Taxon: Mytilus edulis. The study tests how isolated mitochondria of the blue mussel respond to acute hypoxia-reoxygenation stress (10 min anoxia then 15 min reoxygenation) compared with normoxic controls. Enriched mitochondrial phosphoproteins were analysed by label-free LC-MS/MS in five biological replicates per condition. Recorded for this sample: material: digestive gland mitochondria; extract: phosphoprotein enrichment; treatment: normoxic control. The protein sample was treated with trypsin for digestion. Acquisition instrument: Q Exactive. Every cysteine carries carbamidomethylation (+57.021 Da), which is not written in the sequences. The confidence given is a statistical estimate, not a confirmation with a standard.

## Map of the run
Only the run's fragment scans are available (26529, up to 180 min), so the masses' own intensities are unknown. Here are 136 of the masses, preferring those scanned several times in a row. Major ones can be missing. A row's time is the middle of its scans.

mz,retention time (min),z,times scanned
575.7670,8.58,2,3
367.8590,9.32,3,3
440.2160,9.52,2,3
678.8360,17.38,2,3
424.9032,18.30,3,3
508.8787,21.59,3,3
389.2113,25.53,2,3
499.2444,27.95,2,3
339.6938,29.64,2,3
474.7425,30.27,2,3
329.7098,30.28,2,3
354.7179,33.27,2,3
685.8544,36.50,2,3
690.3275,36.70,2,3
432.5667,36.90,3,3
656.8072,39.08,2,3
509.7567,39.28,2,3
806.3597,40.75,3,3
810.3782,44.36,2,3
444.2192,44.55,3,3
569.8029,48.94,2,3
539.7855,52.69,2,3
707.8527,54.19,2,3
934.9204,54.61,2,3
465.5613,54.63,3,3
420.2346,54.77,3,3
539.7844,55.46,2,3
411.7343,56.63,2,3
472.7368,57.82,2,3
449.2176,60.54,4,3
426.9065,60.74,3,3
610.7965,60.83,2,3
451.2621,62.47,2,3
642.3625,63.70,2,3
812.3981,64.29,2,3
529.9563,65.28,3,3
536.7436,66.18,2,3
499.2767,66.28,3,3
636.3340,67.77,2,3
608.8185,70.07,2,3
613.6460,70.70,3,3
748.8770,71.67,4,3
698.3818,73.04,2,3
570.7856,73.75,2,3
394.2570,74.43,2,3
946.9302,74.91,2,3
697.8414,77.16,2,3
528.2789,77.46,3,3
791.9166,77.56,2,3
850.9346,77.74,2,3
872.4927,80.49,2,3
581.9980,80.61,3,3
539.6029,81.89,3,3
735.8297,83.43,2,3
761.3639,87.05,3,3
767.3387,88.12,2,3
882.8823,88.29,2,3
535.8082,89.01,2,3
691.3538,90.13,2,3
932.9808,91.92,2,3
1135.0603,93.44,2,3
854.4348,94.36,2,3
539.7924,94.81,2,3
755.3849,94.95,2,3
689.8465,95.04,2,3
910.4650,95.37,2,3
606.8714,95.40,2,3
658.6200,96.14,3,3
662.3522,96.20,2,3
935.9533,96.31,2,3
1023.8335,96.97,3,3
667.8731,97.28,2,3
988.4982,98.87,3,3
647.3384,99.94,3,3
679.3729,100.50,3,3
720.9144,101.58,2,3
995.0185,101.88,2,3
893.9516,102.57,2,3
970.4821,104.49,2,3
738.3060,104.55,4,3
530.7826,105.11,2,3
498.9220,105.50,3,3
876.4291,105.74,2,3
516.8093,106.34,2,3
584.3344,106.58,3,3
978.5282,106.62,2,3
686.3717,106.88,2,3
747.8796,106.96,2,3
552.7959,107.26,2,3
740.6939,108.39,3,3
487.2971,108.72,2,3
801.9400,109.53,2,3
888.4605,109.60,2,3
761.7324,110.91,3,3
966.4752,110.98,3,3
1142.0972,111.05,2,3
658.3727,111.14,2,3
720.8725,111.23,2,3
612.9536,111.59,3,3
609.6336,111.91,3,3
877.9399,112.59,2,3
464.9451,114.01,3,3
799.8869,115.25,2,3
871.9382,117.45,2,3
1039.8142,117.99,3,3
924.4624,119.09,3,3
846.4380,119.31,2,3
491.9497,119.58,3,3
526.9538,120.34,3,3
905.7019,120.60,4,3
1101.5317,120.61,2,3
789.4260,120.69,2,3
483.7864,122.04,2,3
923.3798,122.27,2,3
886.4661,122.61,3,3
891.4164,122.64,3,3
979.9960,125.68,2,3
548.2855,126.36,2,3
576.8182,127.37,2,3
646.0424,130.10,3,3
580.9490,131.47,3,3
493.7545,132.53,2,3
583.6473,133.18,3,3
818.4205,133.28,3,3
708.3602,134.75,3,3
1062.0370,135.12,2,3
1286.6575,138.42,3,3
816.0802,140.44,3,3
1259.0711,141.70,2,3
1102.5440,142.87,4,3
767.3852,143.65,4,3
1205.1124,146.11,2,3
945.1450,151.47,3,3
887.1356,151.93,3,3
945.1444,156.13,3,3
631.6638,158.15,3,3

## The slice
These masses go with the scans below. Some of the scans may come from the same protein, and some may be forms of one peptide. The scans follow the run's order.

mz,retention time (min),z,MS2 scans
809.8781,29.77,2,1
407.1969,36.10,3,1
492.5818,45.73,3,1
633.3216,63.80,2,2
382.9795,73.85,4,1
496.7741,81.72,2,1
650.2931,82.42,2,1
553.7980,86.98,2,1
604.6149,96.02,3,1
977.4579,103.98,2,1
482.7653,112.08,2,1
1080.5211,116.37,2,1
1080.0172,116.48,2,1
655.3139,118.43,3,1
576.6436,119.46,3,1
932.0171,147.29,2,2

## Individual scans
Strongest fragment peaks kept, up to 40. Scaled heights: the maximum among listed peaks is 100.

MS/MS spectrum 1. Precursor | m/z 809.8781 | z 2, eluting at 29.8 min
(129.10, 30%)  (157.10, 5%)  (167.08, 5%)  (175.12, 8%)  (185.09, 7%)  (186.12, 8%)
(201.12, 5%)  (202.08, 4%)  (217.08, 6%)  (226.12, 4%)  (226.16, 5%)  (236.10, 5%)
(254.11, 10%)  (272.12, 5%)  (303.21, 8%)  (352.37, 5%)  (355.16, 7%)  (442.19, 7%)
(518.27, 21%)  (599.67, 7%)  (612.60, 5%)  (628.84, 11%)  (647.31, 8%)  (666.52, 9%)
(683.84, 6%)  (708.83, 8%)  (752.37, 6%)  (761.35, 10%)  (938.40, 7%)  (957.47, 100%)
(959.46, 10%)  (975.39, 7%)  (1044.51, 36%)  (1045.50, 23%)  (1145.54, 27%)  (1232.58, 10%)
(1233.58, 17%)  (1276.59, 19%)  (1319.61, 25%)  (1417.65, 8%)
Rank 1: NSPSSTSPVNEAANSR selected as M+1
Assignment confidence: near certain
Alternative assignments: none
Matched peaks: 157.10 internal-SP-CO, 167.08 internal-SP-H2O, 175.12 y1, 185.09 internal-SP, 202.08 b2, 254.11 internal-SPS-H2O, 272.12 internal-SPS, 518.27 y5, 647.31 y6, 708.83 y14 2+, 761.35 y7, 957.47 y9, 1044.51 y10, 1145.54 y11, 1232.58 y12, 1233.58 y12 iso1, 1319.61 y13

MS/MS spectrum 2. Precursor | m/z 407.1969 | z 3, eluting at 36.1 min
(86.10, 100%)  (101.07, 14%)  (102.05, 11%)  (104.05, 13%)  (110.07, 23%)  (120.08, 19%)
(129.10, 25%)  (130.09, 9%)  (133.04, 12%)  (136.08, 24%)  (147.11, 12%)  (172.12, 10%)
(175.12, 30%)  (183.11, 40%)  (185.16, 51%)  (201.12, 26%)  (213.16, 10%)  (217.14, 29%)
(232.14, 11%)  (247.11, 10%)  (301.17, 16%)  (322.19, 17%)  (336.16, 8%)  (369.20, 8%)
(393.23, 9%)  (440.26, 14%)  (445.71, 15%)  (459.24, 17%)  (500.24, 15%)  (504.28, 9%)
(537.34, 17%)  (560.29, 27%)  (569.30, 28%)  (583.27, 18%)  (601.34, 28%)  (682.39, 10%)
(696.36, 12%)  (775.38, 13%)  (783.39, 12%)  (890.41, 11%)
Rank 1: LVCSLM[Oxidation]MHGR
Assignment confidence: near certain
Alternative assignments: none
Matched peaks: 86.10 immonium L/I, 104.05 immonium M, 110.07 immonium H, 133.04 immonium C(cam), 175.12 y1, 185.16 a2, 213.16 b2, 232.14 y2, 369.20 y3, 500.24 y4, 583.27 y5-CH4SO, 696.36 y6-CH4SO, 783.39 y7-CH4SO

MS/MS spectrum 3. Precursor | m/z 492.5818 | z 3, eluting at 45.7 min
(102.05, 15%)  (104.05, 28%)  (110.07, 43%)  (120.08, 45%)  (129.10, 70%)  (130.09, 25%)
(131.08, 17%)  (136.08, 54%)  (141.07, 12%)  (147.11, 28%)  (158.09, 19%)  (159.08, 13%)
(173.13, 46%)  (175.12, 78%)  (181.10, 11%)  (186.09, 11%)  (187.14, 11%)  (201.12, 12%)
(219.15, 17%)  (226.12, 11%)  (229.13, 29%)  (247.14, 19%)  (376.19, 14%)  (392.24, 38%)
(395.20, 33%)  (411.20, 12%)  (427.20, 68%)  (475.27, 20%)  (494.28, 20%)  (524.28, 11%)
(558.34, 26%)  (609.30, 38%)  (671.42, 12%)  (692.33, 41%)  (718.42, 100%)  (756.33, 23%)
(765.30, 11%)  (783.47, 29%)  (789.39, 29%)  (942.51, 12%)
Rank 1: ASEVM[Oxidation]SHPVTVFR
Assignment confidence: very likely
Alternative assignments: none
Matched peaks: 102.05 immonium E, 104.05 immonium M, 110.07 immonium H, 120.08 immonium F, 131.08 a2, 141.07 b2-H2O, 158.09 y1-NH3, 159.08 b2, 175.12 y1, 718.42 y6, 942.51 y8

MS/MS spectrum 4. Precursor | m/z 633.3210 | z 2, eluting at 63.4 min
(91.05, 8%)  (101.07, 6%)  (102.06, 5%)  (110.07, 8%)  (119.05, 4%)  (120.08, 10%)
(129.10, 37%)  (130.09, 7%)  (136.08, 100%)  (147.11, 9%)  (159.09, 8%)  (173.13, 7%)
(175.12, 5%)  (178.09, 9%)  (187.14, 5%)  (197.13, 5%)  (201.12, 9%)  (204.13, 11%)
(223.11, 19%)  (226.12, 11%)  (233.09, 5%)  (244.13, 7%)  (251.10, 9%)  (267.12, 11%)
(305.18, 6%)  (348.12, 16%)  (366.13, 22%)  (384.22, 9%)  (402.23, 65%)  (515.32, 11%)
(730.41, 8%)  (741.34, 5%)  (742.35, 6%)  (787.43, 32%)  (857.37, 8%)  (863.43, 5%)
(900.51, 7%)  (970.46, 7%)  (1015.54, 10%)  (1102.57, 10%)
Rank 1: YSDLGSQLPTGK
Assignment confidence: near certain
Alternative assignments: none
Matched peaks: 101.07 immonium Q, 129.10 y1-H2O, 130.09 y1-NH3, 136.08 immonium Y, 147.11 y1, 204.13 y2, 223.11 a2, 233.09 b2-H2O, 251.10 b2, 305.18 y3, 348.12 b3-H2O, 366.13 b3, 384.22 y4-H2O, 402.23 y4, 515.32 y5, 730.41 y7, 787.43 y8, 900.51 y9, 1015.54 y10, 1102.57 y11

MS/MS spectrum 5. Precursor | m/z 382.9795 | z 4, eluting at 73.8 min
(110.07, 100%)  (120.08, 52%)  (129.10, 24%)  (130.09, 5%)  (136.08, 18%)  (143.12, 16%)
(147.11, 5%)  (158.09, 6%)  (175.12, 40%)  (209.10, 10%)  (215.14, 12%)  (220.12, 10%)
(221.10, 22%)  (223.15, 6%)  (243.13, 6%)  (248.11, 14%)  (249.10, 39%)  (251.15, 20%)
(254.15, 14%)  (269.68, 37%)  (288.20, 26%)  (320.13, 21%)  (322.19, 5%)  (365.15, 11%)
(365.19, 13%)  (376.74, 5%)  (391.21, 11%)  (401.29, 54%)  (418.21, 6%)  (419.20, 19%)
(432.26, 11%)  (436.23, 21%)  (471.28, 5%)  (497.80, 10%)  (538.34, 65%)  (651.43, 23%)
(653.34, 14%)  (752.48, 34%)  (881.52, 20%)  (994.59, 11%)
Rank 1: VQHAVLETLHLIR
Assignment confidence: near certain
Alternative assignments: none
Matched peaks: 110.07 immonium H, 158.09 y1-NH3, 175.12 y1, 209.10 internal-HA, 215.14 internal-TL, 223.15 internal-LH-CO, 243.13 internal-LE, 251.15 internal-LH, 269.68 y4 2+, 288.20 y2, 365.19 b3, 376.74 y6 2+, 401.29 y3, 418.21 b4-H2O, 419.20 b4-NH3, 432.26 y7-H2O 2+, 436.23 b4, 497.80 y8 2+, 538.34 y4, 651.43 y5, 752.48 y6, 881.52 y7

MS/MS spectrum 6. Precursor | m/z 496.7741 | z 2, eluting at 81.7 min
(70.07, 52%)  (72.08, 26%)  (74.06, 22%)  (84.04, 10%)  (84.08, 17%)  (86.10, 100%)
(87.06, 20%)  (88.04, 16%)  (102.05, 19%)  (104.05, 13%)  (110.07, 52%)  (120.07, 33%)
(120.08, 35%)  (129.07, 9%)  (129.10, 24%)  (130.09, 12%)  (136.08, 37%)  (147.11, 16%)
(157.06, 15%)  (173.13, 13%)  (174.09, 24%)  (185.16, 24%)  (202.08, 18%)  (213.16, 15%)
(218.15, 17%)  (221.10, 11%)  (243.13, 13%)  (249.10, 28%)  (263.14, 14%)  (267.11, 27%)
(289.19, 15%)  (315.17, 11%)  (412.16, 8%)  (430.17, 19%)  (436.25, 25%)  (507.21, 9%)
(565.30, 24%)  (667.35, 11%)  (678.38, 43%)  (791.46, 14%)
Rank 1: NSIM[Oxidation]VTALK
Assignment confidence: very likely
Alternative assignments: none
Matched peaks: 72.08 immonium V, 74.06 immonium T, 84.08 immonium K-NH3, 86.10 immonium L/I, 87.06 a1, 104.05 immonium M, 129.10 y1-H2O, 130.09 y1-NH3, 147.11 y1, 174.09 a2, 202.08 b2, 315.17 b3, 678.38 y6

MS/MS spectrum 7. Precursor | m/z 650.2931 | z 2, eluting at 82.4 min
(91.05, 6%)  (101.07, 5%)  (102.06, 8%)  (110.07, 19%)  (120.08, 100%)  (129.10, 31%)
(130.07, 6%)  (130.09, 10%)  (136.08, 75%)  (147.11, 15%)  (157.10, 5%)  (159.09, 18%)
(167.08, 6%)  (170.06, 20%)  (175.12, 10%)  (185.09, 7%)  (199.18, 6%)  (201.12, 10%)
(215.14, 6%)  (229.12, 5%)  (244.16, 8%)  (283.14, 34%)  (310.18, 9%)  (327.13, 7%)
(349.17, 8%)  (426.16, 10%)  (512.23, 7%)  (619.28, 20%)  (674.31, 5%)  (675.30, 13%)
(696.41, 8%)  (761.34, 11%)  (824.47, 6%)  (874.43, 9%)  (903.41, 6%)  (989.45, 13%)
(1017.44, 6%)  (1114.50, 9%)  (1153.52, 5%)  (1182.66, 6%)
Rank 1: FYDLSSNYYK
Assignment confidence: very likely
Alternative assignments: none
Matched peaks: 120.08 immonium F, 129.10 y1-H2O, 130.09 y1-NH3, 136.08 immonium Y, 147.11 y1, 201.12 internal-LS, 229.12 internal-DL, 283.14 a2, 310.18 y2, 426.16 b3, 674.31 y5, 761.34 y6, 874.43 y7, 989.45 y8

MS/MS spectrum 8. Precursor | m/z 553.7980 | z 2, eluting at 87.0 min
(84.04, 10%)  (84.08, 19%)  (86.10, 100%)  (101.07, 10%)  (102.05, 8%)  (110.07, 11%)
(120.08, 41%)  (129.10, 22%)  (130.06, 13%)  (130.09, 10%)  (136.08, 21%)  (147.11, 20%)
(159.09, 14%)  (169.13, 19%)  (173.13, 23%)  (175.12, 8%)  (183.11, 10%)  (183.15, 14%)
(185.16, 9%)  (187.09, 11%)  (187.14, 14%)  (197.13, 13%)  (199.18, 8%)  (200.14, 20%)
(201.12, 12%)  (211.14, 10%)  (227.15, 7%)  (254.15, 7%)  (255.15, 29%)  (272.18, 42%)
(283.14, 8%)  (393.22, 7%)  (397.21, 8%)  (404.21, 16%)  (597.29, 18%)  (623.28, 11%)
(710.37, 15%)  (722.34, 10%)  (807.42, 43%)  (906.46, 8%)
Rank 1: unknown

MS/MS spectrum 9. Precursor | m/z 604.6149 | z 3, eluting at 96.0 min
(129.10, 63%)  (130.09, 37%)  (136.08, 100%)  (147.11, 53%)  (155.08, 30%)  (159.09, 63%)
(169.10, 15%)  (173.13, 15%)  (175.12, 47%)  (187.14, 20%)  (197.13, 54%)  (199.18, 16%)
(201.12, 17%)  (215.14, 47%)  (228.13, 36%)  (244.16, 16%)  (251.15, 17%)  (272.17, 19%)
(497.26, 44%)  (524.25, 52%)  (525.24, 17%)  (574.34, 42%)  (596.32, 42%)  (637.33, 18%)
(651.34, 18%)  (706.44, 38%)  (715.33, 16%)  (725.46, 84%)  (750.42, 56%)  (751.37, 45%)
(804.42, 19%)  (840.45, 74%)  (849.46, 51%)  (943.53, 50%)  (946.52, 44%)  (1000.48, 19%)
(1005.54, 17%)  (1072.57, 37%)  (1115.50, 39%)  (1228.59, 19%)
Rank 1: NDPAWLDCPFVNAHR
Assignment confidence: near certain
Alternative assignments: none
Matched peaks: 159.09 immonium W, 175.12 y1, 497.26 y4, 596.32 y5, 840.45 y7, 1000.48 y8, 1115.50 y9, 1228.59 y10

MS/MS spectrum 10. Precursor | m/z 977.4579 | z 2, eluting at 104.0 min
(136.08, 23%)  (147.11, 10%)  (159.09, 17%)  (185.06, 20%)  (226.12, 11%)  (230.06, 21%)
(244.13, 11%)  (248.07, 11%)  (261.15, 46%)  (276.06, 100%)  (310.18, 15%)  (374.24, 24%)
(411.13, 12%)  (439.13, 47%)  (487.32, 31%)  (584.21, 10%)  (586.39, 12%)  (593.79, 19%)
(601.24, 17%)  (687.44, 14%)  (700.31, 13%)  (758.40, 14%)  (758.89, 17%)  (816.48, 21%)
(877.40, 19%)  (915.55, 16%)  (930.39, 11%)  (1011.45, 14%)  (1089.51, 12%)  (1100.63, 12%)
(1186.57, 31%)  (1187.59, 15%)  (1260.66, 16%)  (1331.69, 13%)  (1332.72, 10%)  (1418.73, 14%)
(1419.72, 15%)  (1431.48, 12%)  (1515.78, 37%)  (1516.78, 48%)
Rank 1: CDYPSACNAVETVLINK
Assignment confidence: near certain
Alternative assignments: none
Matched peaks: 136.08 immonium Y, 147.11 y1, 244.13 y2-NH3, 248.07 a2, 261.15 y2, 276.06 b2, 374.24 y3, 411.13 a3, 439.13 b3, 487.32 y4, 586.39 y5, 601.24 internal-PSACNA, 687.44 y6, 758.40 y14 2+, 758.89 y14 2+ iso1, 816.48 y7, 915.55 y8, 1100.63 y10, 1260.66 y11, 1331.69 y12, 1418.73 y13, 1419.72 y13 iso1, 1515.78 y14, 1516.78 y14 iso1

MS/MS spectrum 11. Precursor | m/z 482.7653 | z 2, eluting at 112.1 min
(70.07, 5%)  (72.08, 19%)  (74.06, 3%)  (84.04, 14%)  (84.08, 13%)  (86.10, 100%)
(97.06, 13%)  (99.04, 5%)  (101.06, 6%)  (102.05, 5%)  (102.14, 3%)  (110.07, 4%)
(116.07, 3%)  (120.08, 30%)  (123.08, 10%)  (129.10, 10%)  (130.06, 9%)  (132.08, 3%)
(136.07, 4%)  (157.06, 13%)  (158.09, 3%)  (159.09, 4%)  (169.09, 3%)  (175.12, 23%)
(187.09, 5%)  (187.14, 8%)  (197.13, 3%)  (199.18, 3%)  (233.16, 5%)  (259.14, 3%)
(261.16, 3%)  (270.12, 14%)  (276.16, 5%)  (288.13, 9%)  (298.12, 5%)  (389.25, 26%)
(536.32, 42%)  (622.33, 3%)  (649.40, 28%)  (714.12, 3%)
Rank 1: EWLFLTR
Assignment confidence: near certain
Alternative assignments: none
Matched peaks: 74.06 immonium T, 84.04 immonium E-H2O, 86.10 immonium L/I, 102.05 a1, 120.08 immonium F, 158.09 y1-NH3, 159.09 immonium W, 175.12 y1, 233.16 internal-LF-CO, 259.14 y2-NH3, 261.16 internal-LF, 276.16 y2, 288.13 a2, 298.12 b2-H2O, 389.25 y3, 536.32 y4, 649.40 y5

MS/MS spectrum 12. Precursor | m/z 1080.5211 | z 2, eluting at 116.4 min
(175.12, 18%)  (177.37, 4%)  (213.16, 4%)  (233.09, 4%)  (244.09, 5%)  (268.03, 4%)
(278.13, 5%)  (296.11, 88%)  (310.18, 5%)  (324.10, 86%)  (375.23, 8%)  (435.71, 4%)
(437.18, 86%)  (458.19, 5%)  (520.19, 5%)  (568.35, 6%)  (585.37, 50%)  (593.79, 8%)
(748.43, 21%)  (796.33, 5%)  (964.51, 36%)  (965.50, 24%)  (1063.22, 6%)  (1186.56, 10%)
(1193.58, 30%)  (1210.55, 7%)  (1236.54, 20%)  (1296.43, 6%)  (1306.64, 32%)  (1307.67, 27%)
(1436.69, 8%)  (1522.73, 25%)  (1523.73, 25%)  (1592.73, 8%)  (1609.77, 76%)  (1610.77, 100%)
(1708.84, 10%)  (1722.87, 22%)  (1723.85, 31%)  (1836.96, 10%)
Rank 1: CYLISSELNDSEYPISLR selected as M+1
Assignment confidence: near certain
Alternative assignments: none
Matched peaks: 175.12 y1, 296.11 a2, 324.10 b2, 375.23 y3, 437.18 b3, 568.35 y5-NH3, 585.37 y5, 748.43 y6, 964.51 y8, 1193.58 y10, 1306.64 y11, 1522.73 y13, 1523.73 y13 iso1, 1592.73 y14-NH3, 1609.77 y14, 1610.77 y14 iso1, 1722.87 y15

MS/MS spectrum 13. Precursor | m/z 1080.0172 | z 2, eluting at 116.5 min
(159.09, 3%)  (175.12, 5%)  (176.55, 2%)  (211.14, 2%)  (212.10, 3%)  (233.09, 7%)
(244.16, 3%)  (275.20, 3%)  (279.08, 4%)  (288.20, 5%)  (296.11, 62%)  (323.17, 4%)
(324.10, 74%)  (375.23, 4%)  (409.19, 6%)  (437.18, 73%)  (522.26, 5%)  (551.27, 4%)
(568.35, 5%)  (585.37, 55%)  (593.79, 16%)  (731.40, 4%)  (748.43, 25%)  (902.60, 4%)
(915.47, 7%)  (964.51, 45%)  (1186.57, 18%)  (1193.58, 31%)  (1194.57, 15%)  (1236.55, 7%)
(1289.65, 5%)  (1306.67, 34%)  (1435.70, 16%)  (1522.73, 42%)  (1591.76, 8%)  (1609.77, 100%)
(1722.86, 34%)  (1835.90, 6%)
Rank 1: CYLISSELNDSEYPISLR
Assignment confidence: near certain
Alternative assignments: none
Matched peaks: 175.12 y1, 211.14 internal-PI, 288.20 y2, 296.11 a2, 324.10 b2, 375.23 y3, 409.19 a3, 437.18 b3, 568.35 y5-NH3, 585.37 y5, 731.40 y6-NH3, 748.43 y6, 964.51 y8, 1193.58 y10, 1289.65 y11-NH3, 1306.67 y11, 1435.70 y12, 1522.73 y13, 1591.76 y14-H2O, 1609.77 y14, 1722.86 y15, 1835.90 y16

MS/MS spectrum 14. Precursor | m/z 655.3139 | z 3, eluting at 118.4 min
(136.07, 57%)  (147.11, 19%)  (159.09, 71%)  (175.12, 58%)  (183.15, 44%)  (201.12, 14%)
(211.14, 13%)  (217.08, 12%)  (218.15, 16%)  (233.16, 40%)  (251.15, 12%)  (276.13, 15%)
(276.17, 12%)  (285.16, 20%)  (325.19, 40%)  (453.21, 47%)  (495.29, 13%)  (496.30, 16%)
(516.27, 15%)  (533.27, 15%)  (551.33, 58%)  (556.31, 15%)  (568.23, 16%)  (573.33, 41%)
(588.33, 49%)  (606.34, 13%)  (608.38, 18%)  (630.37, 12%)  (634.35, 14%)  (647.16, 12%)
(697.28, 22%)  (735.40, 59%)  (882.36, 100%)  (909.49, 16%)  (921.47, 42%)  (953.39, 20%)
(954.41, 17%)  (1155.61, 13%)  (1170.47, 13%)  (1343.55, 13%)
Rank 1: no reliable match

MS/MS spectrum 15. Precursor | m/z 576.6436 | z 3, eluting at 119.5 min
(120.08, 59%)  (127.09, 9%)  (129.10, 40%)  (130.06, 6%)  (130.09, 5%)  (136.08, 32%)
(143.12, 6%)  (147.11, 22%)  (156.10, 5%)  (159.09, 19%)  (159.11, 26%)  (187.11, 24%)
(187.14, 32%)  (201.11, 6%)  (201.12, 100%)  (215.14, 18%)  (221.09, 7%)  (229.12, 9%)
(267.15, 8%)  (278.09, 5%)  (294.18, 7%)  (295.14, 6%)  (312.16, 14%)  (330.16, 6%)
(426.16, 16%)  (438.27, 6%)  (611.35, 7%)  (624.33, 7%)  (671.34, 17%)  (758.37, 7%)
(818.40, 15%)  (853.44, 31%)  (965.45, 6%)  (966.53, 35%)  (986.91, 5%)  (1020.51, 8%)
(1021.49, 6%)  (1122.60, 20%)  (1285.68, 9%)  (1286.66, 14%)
Rank 1: DITLYGVLTQADKYK
Assignment confidence: near certain
Alternative assignments: none
Matched peaks: 129.10 y1-H2O, 130.09 y1-NH3, 136.08 immonium Y, 147.11 y1, 187.14 internal-IT-CO, 201.12 a2, 215.14 internal-IT, 221.09 internal-YG, 229.12 b2, 312.16 b3-H2O, 330.16 b3, 438.27 y3, 624.33 y5, 853.44 y7, 966.53 y8, 1122.60 y10, 1285.68 y11

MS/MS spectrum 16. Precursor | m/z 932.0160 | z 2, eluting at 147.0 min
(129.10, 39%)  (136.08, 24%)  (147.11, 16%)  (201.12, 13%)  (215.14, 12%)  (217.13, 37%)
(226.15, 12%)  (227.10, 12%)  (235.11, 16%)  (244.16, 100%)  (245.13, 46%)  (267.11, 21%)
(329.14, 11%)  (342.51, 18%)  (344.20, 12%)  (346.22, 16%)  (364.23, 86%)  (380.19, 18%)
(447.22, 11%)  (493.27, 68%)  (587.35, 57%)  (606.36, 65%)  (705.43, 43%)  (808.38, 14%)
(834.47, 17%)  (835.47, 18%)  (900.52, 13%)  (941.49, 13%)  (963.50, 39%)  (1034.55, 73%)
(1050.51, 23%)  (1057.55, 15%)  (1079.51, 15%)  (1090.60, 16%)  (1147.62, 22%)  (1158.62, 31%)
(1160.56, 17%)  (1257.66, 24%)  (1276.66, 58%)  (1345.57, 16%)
Rank 1: LLHELVEEALEPFVPK
Assignment confidence: near certain
Alternative assignments: none
Matched peaks: 129.10 y1-H2O, 147.11 y1, 217.13 internal-PF-CO, 226.15 y2-H2O, 244.16 y2, 245.13 internal-PF, 267.11 internal-HE, 344.20 internal-PFV, 346.22 b3-H2O, 364.23 b3, 380.19 internal-LHE, 493.27 b4, 587.35 y5, 606.36 b5, 705.43 b6, 834.47 b7, 900.52 y8, 963.50 b8, 1034.55 b9, 1147.62 b10, 1158.62 y10, 1257.66 y11, 1276.66 b11

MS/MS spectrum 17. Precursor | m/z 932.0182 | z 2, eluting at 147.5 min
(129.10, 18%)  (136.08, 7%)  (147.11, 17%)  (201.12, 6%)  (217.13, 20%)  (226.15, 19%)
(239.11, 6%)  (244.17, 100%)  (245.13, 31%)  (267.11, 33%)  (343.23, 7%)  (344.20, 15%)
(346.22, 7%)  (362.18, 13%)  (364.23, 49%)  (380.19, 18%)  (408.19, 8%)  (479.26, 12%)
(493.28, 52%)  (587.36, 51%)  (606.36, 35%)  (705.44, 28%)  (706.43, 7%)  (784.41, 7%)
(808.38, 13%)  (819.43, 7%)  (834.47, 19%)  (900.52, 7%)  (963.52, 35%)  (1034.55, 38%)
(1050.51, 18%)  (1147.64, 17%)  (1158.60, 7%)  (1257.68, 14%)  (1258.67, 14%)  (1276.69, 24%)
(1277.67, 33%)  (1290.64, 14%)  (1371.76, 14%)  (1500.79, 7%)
Same precursor as scan 16. The peaks in common include scan 16's b9, b10, y1, y2, y5, y8, y10 and y11.
Rank 1: LLHELVEEALEPFVPK
Assignment confidence: near certain
Alternative assignments: none
Matched peaks: 129.10 y1-H2O, 147.11 y1, 217.13 internal-PF-CO, 226.15 y2-H2O, 239.11 internal-HE-CO, 244.17 y2, 245.13 internal-PF, 267.11 internal-HE, 343.23 y3, 344.20 internal-PFV, 346.22 b3-H2O, 362.18 internal-LHE-H2O, 364.23 b3, 380.19 internal-LHE, 493.28 b4, 587.36 y5, 606.36 b5, 705.44 b6, 834.47 b7, 900.52 y8, 963.52 b8, 1034.55 b9, 1147.64 b10, 1158.60 y10, 1257.68 y11, 1258.67 b11-H2O, 1276.69 b11

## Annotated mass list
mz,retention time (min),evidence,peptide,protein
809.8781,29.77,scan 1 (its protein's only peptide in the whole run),NSPSSTSPVNEAANSR selected as M+1,RSPRY1 (A0A8S3SE68) (rests on one peptide)
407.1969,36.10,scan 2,LVCSLM[Oxidation]MHGR,RP-S5e (A0A8S3STG6)
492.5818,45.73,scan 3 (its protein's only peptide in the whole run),ASEVM[Oxidation]SHPVTVFR,Chloride channel protein (A0A8S3QMI8) (rests on one peptide)
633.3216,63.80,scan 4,YSDLGSQLPTGK,Uncharacterized protein (A0A8S3VEZ7)
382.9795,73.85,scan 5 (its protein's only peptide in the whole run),VQHAVLETLHLIR,RSPRY1 (A0A8S3SE68) (rests on one peptide)
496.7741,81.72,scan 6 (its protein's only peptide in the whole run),NSIM[Oxidation]VTALK,DNAH (A0A8S3S6I0) (rests on one peptide)
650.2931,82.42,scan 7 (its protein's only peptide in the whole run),FYDLSSNYYK,26S proteasome non-ATPase regulatory subunit 13 (A0A8S3ULX3) (rests on one peptide)
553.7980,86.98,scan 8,unknown,-
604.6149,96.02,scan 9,NDPAWLDCPFVNAHR,receptor protein-tyrosine kinase (A0A8S3QDE0)
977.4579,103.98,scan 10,CDYPSACNAVETVLINK,glutamate-5-semialdehyde dehydrogenase (A0A8S3SSL5)
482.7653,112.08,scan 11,EWLFLTR,Uncharacterized protein (A0A8S3VEZ7)
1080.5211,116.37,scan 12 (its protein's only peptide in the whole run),CYLISSELNDSEYPISLR selected as M+1,Uncharacterized protein (A0A8S3UHV9) (rests on one peptide)
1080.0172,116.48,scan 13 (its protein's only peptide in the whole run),CYLISSELNDSEYPISLR,Uncharacterized protein (A0A8S3UHV9) (rests on one peptide)
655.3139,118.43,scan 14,unknown,-
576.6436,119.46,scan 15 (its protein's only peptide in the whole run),DITLYGVLTQADKYK,Uncharacterized protein (A0A8S3SEU1) (rests on one peptide)
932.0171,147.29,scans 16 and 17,LLHELVEEALEPFVPK,glutamate-5-semialdehyde dehydrogenase (A0A8S3SSL5)

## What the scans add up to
- Scans 1 and 5: 2 peptides of RSPRY1 (MEDL_32315, A0A8S3SE68). These scans cover residues 32-60 of its 404 residues.
- Scans 4 and 11: 2 peptides of Uncharacterized protein (MEDL_66668, A0A8S3VEZ7). These scans cover residues 74-80 and 134-145 of its 183 residues.
- Scans 10, 16 and 17: 2 peptides of glutamate-5-semialdehyde dehydrogenase (MEDL_37735, A0A8S3SSL5). These scans cover residues 252-267 and 343-359 of its 534 residues.